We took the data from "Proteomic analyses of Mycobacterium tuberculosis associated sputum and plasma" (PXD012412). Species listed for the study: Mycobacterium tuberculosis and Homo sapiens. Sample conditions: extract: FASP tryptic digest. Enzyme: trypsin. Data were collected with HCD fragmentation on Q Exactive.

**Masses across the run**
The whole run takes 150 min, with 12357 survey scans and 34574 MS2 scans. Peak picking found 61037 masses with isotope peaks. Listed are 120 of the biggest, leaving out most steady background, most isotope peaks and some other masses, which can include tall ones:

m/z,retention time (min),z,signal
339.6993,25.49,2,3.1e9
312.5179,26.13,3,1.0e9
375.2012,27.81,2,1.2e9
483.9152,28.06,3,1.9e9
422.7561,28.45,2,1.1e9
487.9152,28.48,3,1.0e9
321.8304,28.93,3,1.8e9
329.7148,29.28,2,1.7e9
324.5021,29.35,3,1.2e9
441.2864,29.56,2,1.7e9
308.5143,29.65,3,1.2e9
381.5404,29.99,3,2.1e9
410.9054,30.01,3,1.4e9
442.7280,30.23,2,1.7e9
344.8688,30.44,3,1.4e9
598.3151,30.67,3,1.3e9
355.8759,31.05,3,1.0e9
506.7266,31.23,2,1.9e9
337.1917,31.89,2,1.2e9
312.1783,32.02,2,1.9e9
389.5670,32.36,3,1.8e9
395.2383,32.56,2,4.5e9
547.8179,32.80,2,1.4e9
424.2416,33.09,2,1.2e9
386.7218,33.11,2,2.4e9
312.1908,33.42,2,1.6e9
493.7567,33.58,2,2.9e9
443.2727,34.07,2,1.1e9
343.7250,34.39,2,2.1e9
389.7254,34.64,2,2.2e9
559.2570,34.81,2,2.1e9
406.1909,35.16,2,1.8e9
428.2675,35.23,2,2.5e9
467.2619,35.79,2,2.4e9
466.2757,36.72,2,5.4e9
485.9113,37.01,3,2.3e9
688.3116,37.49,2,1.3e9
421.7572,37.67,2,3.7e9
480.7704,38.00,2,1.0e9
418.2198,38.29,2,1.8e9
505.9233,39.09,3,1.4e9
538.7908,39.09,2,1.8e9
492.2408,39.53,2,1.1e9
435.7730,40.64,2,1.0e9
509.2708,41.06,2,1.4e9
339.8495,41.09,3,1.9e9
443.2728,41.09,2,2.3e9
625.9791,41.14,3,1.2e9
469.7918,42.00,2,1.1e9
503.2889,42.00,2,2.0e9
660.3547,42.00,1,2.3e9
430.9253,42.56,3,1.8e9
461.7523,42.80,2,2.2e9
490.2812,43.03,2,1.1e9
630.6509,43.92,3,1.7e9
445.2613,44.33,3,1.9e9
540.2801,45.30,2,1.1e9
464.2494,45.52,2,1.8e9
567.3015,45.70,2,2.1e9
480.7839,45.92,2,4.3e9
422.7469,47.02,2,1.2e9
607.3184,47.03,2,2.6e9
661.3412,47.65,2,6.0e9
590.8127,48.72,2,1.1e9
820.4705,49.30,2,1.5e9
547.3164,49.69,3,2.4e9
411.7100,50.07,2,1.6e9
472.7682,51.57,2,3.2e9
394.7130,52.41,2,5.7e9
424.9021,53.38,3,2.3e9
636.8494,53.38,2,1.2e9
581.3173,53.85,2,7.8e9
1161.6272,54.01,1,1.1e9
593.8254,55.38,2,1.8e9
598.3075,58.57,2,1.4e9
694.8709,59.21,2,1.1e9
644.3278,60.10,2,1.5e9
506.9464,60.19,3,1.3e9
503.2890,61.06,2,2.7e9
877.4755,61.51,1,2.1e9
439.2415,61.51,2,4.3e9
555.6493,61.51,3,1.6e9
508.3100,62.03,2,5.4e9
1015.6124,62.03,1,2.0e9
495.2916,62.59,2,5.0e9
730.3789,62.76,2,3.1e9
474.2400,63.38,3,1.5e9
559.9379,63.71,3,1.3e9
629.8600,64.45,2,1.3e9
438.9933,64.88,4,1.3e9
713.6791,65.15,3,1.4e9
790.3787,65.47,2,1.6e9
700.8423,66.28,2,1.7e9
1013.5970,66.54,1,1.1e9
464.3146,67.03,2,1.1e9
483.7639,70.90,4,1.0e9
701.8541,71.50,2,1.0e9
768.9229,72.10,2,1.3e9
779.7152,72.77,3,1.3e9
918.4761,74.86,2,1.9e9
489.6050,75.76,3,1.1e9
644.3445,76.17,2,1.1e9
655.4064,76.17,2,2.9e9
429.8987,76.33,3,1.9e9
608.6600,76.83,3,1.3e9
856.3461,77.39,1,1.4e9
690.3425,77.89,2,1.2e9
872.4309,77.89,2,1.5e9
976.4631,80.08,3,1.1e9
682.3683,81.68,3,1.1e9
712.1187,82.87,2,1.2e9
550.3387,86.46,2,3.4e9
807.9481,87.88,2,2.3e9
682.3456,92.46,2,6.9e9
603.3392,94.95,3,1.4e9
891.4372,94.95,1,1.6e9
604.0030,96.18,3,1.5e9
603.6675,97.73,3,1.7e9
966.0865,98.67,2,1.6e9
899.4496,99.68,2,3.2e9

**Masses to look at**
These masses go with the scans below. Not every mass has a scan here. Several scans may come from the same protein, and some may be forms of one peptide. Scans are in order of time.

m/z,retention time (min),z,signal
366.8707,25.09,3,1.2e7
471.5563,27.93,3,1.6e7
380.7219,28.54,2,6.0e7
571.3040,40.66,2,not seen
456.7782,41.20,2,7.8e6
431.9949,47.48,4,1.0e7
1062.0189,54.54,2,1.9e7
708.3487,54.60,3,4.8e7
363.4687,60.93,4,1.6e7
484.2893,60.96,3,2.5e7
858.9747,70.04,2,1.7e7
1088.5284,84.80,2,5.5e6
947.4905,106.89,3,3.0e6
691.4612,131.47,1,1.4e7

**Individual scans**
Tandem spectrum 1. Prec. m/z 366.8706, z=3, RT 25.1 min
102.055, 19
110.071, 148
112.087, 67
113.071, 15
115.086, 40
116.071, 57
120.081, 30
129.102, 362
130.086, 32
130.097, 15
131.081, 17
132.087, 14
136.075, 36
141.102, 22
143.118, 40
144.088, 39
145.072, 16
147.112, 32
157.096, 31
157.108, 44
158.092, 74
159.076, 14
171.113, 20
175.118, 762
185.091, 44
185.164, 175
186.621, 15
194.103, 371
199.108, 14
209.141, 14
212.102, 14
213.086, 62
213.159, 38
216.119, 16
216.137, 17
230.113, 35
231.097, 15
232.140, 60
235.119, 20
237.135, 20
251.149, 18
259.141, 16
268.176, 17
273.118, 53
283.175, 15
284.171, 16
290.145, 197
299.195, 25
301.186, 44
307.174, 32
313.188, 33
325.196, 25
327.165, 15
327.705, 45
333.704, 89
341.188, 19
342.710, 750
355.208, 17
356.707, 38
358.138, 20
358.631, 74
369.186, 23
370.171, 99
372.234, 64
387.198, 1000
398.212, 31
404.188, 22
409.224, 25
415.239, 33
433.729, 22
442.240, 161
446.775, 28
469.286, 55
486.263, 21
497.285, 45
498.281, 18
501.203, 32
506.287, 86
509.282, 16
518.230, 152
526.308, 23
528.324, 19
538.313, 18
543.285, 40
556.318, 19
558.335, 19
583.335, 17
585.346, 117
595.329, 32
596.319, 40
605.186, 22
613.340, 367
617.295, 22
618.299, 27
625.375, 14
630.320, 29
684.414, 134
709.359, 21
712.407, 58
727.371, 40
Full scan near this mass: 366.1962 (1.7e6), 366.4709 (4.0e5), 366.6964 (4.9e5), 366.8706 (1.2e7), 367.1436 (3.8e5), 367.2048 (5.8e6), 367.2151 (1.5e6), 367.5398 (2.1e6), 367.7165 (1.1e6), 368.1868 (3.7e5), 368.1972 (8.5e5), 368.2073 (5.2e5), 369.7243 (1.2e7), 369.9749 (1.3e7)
Annotation:
- 112.087: imm R-NH3
- 129.102: GV-CO internal
- 157.096: GV internal
- 157.108: y1-H2O
- 158.092: y1-NH3
- 175.118: y1
- 185.091: PS internal
- 186.621: b3++
- 194.103: y3++
- 199.108: b2-NH3
- 213.086: PD internal
- 273.118: y2-NH3
- 290.145: y2
- 307.174: b6++
- 355.208: b3-NH3
- 356.707: b7++
- 369.186: y3-H2O
- 370.171: y3-NH3
- 372.234: b3
- 387.198: y3
- 398.212: RPSG internal
- 433.729: y8-NH3++
- 442.240: y8++
- 469.286: b4
- 486.263: y4
- 497.285: y9-H2O++
- 506.287: y9++
- 528.324: a5
- 538.313: b5-H2O
- 543.285: y5
- 556.318: b5
- 585.346: a6
- 595.329: b6-H2O
- 596.319: b6-NH3
- 613.340: b6
- 630.320: y6
- 684.414: a7
- 709.359: y7-H2O
- 712.407: b7
- 727.371: y7
Rank 1: SKRPSGVPDR - secure
From: Immunoglobulin lambda variable 2-8 (IGLV2-8, P01709) (or a close relative)

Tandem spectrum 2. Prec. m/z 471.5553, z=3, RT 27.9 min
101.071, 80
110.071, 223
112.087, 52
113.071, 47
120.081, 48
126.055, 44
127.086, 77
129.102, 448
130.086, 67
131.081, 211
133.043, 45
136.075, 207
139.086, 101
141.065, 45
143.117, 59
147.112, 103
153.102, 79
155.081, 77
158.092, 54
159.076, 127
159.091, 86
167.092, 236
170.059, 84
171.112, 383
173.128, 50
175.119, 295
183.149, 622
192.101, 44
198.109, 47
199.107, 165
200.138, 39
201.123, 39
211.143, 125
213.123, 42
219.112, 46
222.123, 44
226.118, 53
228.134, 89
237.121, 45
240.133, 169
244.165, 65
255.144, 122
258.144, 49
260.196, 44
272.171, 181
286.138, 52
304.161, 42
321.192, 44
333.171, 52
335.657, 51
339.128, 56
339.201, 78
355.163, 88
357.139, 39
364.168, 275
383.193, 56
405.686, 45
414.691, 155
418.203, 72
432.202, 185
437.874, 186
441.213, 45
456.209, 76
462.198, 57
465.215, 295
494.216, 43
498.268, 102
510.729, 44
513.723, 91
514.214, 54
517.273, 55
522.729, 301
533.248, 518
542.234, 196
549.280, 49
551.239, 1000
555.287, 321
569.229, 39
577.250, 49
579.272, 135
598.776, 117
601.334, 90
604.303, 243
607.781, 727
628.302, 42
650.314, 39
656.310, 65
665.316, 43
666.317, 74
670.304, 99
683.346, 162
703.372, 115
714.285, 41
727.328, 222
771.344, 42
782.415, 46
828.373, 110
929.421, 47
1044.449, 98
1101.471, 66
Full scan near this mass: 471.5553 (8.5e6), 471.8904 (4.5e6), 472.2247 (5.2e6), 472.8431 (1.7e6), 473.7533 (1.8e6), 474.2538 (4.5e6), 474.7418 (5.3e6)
Annotation:
- 110.071: imm H
- 112.087: imm R-NH3
- 133.043: imm C(cam)
- 158.092: y1-NH3
- 171.112: a2
- 175.119: y1
- 183.149: PL-CO internal
- 199.107: b2
- 211.143: PL internal
- 255.144: y2-NH3
- 272.171: y2
- 286.138: LGD internal
- 355.163: y5-H2O++
- 364.168: y5++
- 383.193: PLGD internal
- 405.686: y6-H2O++
- 414.691: y6++
- 432.202: y3
- 437.874: y11+++
- 456.209: y7-H2O++
- 465.215: y7++
- 513.723: y8-H2O++
- 514.214: y8-NH3++
- 522.729: y8++
- 533.248: y4
- 542.234: y9-H2O++
- 551.239: y9++
- 598.776: y10-H2O++
- 607.781: y10++
- 656.310: y11++
- 727.328: y5
- 828.373: y6
- 929.421: y7
- 1044.449: y8
- 1101.471: y9
Rank 1: TPLGDTTH(cam)TC(cam)PR - favoured
From: Immunoglobulin heavy constant gamma 3 (IGHG3, P01860), if the peptide is right

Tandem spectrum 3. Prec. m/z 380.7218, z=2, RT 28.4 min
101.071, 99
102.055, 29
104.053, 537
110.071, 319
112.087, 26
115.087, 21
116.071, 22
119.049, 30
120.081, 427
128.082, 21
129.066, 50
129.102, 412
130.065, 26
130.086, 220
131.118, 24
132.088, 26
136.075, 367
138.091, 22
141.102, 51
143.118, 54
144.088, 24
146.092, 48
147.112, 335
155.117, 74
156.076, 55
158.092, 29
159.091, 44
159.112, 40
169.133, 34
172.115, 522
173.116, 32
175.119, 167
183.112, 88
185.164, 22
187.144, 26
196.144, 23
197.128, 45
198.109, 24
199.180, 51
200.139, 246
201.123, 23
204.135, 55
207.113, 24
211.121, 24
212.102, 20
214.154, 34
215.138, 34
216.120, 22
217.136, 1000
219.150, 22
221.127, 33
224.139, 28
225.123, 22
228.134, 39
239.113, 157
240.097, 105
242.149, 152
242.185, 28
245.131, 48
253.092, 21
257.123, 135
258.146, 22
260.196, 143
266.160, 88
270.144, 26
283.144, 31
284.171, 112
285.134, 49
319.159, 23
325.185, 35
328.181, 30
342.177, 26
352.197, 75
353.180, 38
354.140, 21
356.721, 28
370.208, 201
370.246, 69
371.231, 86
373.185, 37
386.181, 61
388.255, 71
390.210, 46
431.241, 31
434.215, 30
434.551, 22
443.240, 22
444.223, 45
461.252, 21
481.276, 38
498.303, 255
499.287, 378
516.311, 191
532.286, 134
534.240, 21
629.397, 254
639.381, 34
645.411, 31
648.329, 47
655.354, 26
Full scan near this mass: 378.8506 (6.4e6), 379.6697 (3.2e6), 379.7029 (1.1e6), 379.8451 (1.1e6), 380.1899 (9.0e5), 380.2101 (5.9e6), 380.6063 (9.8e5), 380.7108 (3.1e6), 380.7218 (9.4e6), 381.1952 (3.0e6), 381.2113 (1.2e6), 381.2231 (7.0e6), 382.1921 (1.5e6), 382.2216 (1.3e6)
Annotation:
- 101.071: imm Q
- 104.053: imm M
- 129.102: y1-H2O
- 130.086: y1-NH3
- 147.112: y1
- 200.139: y2-H2O
- 201.123: y2-NH3
- 217.136: a2
- 242.149: AVA internal
- 245.131: b2
- 370.208: QAVA internal
- 370.246: y4-H2O
- 371.231: y4-NH3
- 373.185: b3
- 388.255: y4
- 444.223: b4
- 499.287: y5-NH3
- 516.311: y5
- 629.397: y6
Rank 1: MLQAVAK - probable
From: Myosin light chain 6B (MYL6B, P14649)

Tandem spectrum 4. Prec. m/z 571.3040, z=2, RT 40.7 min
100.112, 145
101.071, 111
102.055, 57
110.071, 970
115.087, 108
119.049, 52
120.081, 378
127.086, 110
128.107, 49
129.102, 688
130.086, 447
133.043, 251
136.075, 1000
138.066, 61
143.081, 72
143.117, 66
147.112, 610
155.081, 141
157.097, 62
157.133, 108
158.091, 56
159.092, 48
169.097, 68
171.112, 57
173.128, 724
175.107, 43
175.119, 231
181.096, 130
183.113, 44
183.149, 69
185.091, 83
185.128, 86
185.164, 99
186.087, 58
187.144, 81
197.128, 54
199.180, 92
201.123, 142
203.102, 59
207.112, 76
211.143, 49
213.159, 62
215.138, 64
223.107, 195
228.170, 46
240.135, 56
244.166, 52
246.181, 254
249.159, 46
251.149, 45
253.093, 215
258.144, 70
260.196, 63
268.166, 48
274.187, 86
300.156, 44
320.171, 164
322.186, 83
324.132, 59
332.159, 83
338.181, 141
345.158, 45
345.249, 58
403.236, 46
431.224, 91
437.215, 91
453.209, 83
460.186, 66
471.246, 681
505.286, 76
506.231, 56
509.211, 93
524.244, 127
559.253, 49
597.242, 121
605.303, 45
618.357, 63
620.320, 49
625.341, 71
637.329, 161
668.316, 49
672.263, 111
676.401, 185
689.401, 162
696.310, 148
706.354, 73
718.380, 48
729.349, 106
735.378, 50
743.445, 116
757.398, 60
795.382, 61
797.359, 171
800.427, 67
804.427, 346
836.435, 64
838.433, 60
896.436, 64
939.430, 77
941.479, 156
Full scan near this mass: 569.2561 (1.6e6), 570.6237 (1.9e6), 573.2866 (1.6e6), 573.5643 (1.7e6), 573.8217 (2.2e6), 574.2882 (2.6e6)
Annotation:
- 110.071: imm H
- 129.102: y1-H2O
- 130.086: y1-NH3
- 133.043: imm C(cam)
- 147.112: y1
- 157.133: AL-CO internal
- 173.128: a2
- 183.113: b2-H2O
- 185.128: AL internal
- 201.123: b2
- 228.170: y2-H2O
- 246.181: y2
- 251.149: LH internal
- 253.093: HD internal
- 300.156: DAL internal
- 320.171: b3-H2O
- 324.132: HDA internal
- 338.181: b3
- 345.158: ALC(cam) internal
- 345.249: y3
- 437.215: LHDA internal
- 453.209: b4
- 460.186: DALC(cam) internal
- 471.246: y8++
- 506.231: b5-H2O
- 524.244: b5
- 618.357: y5
- 637.329: b6
- 689.401: y6
- 797.359: b7
- 804.427: y7
- 941.479: y8
Rank 1: SLHDALC(cam)VVK - secure
From: T-complex protein 1 subunit alpha (TCP1, P17987)

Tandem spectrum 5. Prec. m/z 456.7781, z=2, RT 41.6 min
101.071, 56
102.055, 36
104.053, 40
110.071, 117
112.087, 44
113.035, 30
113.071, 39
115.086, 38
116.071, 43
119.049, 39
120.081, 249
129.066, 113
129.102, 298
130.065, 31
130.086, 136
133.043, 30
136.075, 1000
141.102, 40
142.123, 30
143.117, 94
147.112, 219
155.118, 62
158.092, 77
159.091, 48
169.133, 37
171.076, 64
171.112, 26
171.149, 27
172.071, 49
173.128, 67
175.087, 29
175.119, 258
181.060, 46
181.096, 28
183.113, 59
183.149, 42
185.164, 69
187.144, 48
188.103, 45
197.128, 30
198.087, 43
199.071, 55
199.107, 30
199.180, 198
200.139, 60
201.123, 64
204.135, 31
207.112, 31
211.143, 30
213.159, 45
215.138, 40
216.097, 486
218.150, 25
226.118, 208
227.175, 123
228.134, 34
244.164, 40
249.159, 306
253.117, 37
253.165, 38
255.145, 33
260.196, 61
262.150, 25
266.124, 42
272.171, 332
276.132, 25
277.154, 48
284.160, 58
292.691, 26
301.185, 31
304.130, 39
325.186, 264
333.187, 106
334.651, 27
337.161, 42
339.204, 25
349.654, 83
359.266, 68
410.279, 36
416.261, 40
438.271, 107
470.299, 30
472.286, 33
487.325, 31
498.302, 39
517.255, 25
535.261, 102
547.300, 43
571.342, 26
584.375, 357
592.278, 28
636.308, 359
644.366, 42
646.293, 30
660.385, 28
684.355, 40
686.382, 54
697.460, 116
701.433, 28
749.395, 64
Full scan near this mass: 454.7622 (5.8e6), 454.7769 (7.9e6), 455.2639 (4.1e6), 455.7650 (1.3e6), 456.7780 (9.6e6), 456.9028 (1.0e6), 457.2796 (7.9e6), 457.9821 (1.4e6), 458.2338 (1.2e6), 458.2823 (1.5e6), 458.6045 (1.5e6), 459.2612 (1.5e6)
Annotation:
- 101.071: imm Q
- 129.102: y1-H2O
- 130.086: y1-NH3
- 147.112: y1
- 188.103: a2
- 198.087: b2-H2O
- 199.071: b2-NH3
- 216.097: b2
- 244.164: y4++
- 260.196: y2
- 292.691: y5++
- 301.185: a3
- 359.266: y3
- 470.299: y4-NH3
- 487.325: y4
- 584.375: y5
- 697.460: y6
Rank 1: TNLPQVIK - secure
From: Complement component C7 (C7, P10643)

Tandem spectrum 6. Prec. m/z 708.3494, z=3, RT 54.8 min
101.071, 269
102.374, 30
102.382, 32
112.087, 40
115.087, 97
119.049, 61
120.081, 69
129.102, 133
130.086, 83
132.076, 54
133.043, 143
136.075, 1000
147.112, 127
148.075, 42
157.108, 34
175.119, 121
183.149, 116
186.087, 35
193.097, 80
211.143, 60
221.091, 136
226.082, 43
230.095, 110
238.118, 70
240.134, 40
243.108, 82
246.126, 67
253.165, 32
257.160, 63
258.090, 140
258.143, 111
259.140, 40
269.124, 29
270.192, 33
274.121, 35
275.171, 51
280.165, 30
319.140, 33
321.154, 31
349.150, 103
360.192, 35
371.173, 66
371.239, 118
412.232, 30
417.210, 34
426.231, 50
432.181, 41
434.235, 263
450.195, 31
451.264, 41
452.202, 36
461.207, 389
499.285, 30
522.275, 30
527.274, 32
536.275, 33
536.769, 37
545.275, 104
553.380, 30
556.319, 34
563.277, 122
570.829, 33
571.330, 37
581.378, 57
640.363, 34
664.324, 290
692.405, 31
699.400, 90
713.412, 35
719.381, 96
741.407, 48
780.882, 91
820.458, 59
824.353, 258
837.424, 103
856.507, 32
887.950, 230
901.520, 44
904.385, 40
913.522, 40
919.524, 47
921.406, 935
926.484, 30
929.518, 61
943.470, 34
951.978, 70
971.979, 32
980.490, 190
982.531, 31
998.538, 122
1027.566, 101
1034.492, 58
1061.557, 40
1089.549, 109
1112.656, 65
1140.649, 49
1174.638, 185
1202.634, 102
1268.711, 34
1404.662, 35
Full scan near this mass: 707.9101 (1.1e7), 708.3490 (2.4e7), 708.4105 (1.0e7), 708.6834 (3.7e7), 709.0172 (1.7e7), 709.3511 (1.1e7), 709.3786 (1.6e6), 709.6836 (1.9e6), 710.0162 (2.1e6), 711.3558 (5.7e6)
Annotation:
- 101.071: imm Q
- 112.087: imm R-NH3
- 133.043: imm C(cam)
- 136.075: imm Y
- 157.108: y1-H2O
- 175.119: y1
- 183.149: PI-CO internal
- 186.087: GQ internal
- 193.097: a2
- 211.143: PI internal
- 221.091: b2
- 230.095: PC(cam)-CO internal
- 246.126: IC(cam)-CO internal
- 258.090: PC(cam) internal
- 259.140: y2-NH3
- 270.192: IR internal
- 274.121: IC(cam) internal
- 321.154: a3
- 349.150: b3
- 360.192: b6++
- 371.173: PIC(cam) internal
- 371.239: TIR internal
- 417.210: y4-NH3
- 434.235: y4
- 450.195: b4
- 452.202: y8-H2O++
- 461.207: y8++
- 527.274: RPIC(cam) internal
- 536.275: b9-H2O++
- 536.769: b9-NH3++
- 545.275: b9++
- 563.277: b5
- 664.324: y6
- 719.381: b6
- 780.882: b13++
- 824.353: y7
- 837.424: y14++
- 887.950: y15++
- 901.520: a8
- 904.385: y8-NH3
- 921.406: y8
- 929.518: b8
- 943.470: y16-NH3++
- 951.978: y16++
- 971.979: y17-NH3++
- 980.490: y17++
- 1034.492: y9
- 1061.557: a9
- 1089.549: b9
- 1174.638: a10
- 1202.634: b10
- 1404.662: y12
Rank 1: YGQTIRPIC(cam)LPC(cam)TEGTTR - secure
From: Complement factor B (CFB, P00751)

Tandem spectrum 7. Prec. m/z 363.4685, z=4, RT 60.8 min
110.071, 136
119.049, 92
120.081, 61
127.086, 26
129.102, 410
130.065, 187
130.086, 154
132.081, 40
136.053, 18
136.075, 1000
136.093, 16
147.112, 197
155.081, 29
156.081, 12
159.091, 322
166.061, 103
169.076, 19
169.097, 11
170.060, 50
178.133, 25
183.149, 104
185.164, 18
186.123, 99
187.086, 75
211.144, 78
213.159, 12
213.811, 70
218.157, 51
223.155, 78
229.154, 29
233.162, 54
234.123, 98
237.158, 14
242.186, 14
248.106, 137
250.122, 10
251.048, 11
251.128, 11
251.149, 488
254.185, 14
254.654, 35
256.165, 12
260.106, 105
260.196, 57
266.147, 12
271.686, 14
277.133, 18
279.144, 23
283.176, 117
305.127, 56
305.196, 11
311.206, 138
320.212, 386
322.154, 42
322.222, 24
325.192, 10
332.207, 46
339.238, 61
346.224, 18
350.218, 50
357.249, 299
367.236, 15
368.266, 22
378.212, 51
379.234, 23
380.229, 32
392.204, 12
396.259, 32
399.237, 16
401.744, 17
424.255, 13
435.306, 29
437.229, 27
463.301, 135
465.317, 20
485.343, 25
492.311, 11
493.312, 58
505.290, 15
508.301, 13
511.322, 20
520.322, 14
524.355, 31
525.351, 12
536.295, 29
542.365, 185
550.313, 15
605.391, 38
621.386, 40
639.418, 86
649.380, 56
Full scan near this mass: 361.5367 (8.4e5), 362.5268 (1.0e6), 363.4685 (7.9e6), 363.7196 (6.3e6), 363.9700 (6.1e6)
Annotation:
- 110.071: imm H
- 127.086: PG-CO internal
- 129.102: y1-H2O
- 130.086: y1-NH3
- 136.075: imm Y
- 147.112: y1
- 155.081: PG internal
- 159.091: imm W
- 183.149: PL-CO internal
- 185.164: LV-CO internal
- 186.123: GK internal
- 211.144: PL internal
- 213.159: LV internal
- 213.811: y6+++
- 223.155: a2
- 242.186: y2-H2O
- 251.149: b2
- 260.196: y2
- 271.686: y5++
- 283.176: PGK internal
- 320.212: y6++
- 325.192: b5++
- 339.238: y3-H2O
- 346.224: b3-H2O
- 350.218: HLV internal
- 357.249: y3
- 380.229: PGKP internal
- 396.259: GKPL internal
- 399.237: LVW internal
- 401.744: y7++
- 435.306: a4
- 463.301: b4
- 485.343: y4
- 493.312: PGKPL internal
- 536.295: HLVW internal
- 542.365: y5
- 621.386: a5
- 639.418: y6
- 649.380: b5
Rank 1: IHLVWYPGKPLK - secure
From: Retinoic acid receptor responder protein 1 (RARRES1, P49788)

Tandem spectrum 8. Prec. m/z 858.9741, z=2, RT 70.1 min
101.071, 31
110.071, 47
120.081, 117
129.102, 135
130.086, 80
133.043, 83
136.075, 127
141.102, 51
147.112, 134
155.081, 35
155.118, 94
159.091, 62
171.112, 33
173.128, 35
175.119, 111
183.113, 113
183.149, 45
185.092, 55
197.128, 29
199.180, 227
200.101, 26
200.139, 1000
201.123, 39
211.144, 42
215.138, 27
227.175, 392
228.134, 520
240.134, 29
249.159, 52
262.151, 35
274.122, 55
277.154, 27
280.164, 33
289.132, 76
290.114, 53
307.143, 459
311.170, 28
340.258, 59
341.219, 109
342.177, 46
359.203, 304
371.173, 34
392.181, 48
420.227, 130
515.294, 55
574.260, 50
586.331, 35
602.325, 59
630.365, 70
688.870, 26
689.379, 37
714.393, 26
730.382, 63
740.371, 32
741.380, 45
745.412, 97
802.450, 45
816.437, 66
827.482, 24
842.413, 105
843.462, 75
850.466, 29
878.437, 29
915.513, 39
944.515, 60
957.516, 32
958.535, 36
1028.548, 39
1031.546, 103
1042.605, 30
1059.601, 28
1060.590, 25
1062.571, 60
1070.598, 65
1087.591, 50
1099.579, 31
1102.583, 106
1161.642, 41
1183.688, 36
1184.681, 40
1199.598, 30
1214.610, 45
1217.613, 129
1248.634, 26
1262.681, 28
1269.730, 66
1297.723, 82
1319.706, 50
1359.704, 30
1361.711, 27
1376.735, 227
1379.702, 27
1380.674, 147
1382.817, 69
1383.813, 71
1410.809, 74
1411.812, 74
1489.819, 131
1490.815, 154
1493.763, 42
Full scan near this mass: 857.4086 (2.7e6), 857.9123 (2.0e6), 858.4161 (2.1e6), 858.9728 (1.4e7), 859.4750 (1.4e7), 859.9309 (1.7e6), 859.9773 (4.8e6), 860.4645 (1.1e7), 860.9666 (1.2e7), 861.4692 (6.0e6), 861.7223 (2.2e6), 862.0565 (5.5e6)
Annotation:
- 120.081: imm F
- 129.102: y1-H2O
- 130.086: y1-NH3
- 133.043: imm C(cam)
- 147.112: y1
- 171.112: LG internal
- 173.128: TV-CO internal
- 183.113: TV-H2O internal
- 183.149: PI-CO internal
- 199.180: IL-CO internal
- 200.139: a2
- 201.123: TV internal
- 211.144: PI internal
- 227.175: IL internal
- 228.134: b2
- 274.122: IC(cam) internal
- 289.132: y2-H2O
- 290.114: y2-NH3
- 307.143: y2
- 341.219: b3
- 420.227: y3
- 630.365: y5
- 688.870: y12++
- 745.412: y13++
- 802.450: b8
- 850.466: precursor-NH3++
- 915.513: y7
- 958.535: b9
- 1062.571: y8
- 1087.591: b10
- 1161.642: y9
- 1262.681: y10
- 1269.730: a12
- 1297.723: b12
- 1319.706: y11
- 1359.704: y12-NH3
- 1376.735: y12
- 1382.817: a13
- 1383.813: a13 iso1
- 1410.809: b13
- 1411.812: b13 iso1
- 1489.819: y13
- 1490.815: y13 iso1
Rank 1: NILGGTVFREPIIC(cam)K - secure
From: Isocitrate dehydrogenase [NADP], mitochondrial (IDH2, P48735)

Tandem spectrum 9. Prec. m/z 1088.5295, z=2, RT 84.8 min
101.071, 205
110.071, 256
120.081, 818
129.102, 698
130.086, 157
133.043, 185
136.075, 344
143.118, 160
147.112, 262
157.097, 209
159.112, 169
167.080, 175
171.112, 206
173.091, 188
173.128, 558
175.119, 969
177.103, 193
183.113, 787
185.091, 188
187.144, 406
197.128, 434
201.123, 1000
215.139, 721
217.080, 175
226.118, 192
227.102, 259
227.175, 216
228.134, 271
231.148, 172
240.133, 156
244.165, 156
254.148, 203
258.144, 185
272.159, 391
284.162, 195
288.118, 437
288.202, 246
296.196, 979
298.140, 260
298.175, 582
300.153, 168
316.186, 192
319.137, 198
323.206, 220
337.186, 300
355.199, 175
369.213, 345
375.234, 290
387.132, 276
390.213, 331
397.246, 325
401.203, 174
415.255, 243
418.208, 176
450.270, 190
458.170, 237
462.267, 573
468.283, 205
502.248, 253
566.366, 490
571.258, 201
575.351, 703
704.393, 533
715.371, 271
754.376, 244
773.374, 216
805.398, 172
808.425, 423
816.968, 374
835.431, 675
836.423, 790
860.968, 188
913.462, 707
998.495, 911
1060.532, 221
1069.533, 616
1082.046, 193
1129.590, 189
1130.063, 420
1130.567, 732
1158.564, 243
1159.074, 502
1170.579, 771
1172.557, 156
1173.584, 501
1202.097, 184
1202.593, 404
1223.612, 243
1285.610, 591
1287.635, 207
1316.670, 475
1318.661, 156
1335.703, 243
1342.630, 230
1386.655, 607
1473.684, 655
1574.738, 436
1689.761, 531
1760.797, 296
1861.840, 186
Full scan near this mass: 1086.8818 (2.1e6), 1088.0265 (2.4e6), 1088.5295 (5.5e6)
Annotation:
- 136.075: imm Y
- 173.128: a2
- 175.119: y1
- 183.113: b2-H2O
- 201.123: b2
- 288.118: TAD internal
- 288.202: y2
- 296.196: b3-H2O
- 298.175: TIT-H2O internal
- 316.186: TIT internal
- 375.234: y3
- 397.246: b4-H2O
- 401.203: ITAD internal
- 415.255: b4
- 462.267: y4
- 468.283: b5-H2O
- 575.351: y5
- 704.393: y6
- 835.431: y7
- 998.495: y8
- 1069.533: y9
- 1170.579: y10
- 1285.610: y11
- 1386.655: y12
- 1473.684: y13
- 1574.738: y14
- 1689.761: y15
- 1760.797: y16
- 1861.840: y17
Rank 1: VTITADTSTDTAYMELSSLR isolated at M+1 - secure
From: Immunoglobulin heavy variable 1-69-2 (IGHV1-69-2, A0A0G2JMI3)

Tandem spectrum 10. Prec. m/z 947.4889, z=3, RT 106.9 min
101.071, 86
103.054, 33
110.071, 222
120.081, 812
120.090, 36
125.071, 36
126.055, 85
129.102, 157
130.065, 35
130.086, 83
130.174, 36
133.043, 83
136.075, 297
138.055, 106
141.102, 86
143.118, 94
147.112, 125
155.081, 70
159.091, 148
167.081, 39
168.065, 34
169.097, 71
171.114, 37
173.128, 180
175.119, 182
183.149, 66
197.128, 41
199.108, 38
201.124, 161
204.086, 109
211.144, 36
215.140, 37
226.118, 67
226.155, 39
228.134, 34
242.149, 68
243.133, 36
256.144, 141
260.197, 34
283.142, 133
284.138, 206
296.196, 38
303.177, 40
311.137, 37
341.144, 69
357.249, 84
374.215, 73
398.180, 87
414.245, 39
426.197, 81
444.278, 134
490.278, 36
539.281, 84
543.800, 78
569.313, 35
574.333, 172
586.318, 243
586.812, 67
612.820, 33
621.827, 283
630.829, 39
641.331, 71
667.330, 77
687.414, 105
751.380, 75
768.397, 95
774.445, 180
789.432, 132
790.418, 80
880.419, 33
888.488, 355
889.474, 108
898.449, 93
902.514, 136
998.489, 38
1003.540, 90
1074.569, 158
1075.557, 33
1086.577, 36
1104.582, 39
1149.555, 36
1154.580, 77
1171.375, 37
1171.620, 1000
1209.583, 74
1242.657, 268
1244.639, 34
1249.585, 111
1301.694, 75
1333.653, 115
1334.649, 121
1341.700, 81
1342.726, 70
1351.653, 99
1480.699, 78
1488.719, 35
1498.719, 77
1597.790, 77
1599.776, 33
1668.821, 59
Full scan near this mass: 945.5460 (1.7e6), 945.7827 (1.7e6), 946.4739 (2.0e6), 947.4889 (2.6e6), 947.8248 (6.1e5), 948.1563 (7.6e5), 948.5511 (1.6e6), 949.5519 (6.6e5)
Annotation: -
Rank 1: none found

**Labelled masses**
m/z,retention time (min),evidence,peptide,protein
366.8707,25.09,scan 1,SKRPSGVPDR,IGLV2-8 (or a close relative)
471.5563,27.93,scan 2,TPLGDTTH(cam)TC(cam)PR (uncertain),"IGHG3, if the peptide is right"
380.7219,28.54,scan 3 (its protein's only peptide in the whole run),MLQAVAK,MYL6B (rests on one peptide)
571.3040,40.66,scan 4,SLHDALC(cam)VVK,TCP1
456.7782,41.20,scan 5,TNLPQVIK,C7
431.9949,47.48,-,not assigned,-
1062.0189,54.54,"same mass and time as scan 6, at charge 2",YGQTIRPIC(cam)LPC(cam)TEGTTR,CFB
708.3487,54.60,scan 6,YGQTIRPIC(cam)LPC(cam)TEGTTR,CFB
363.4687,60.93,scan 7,IHLVWYPGKPLK,RARRES1
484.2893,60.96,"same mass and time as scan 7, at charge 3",IHLVWYPGKPLK,RARRES1
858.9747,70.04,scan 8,NILGGTVFREPIIC(cam)K,IDH2
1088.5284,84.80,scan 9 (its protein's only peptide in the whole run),VTITADTSTDTAYMELSSLR isolated at M+1,IGHV1-69-2 (rests on one peptide)
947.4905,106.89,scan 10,not assigned,-
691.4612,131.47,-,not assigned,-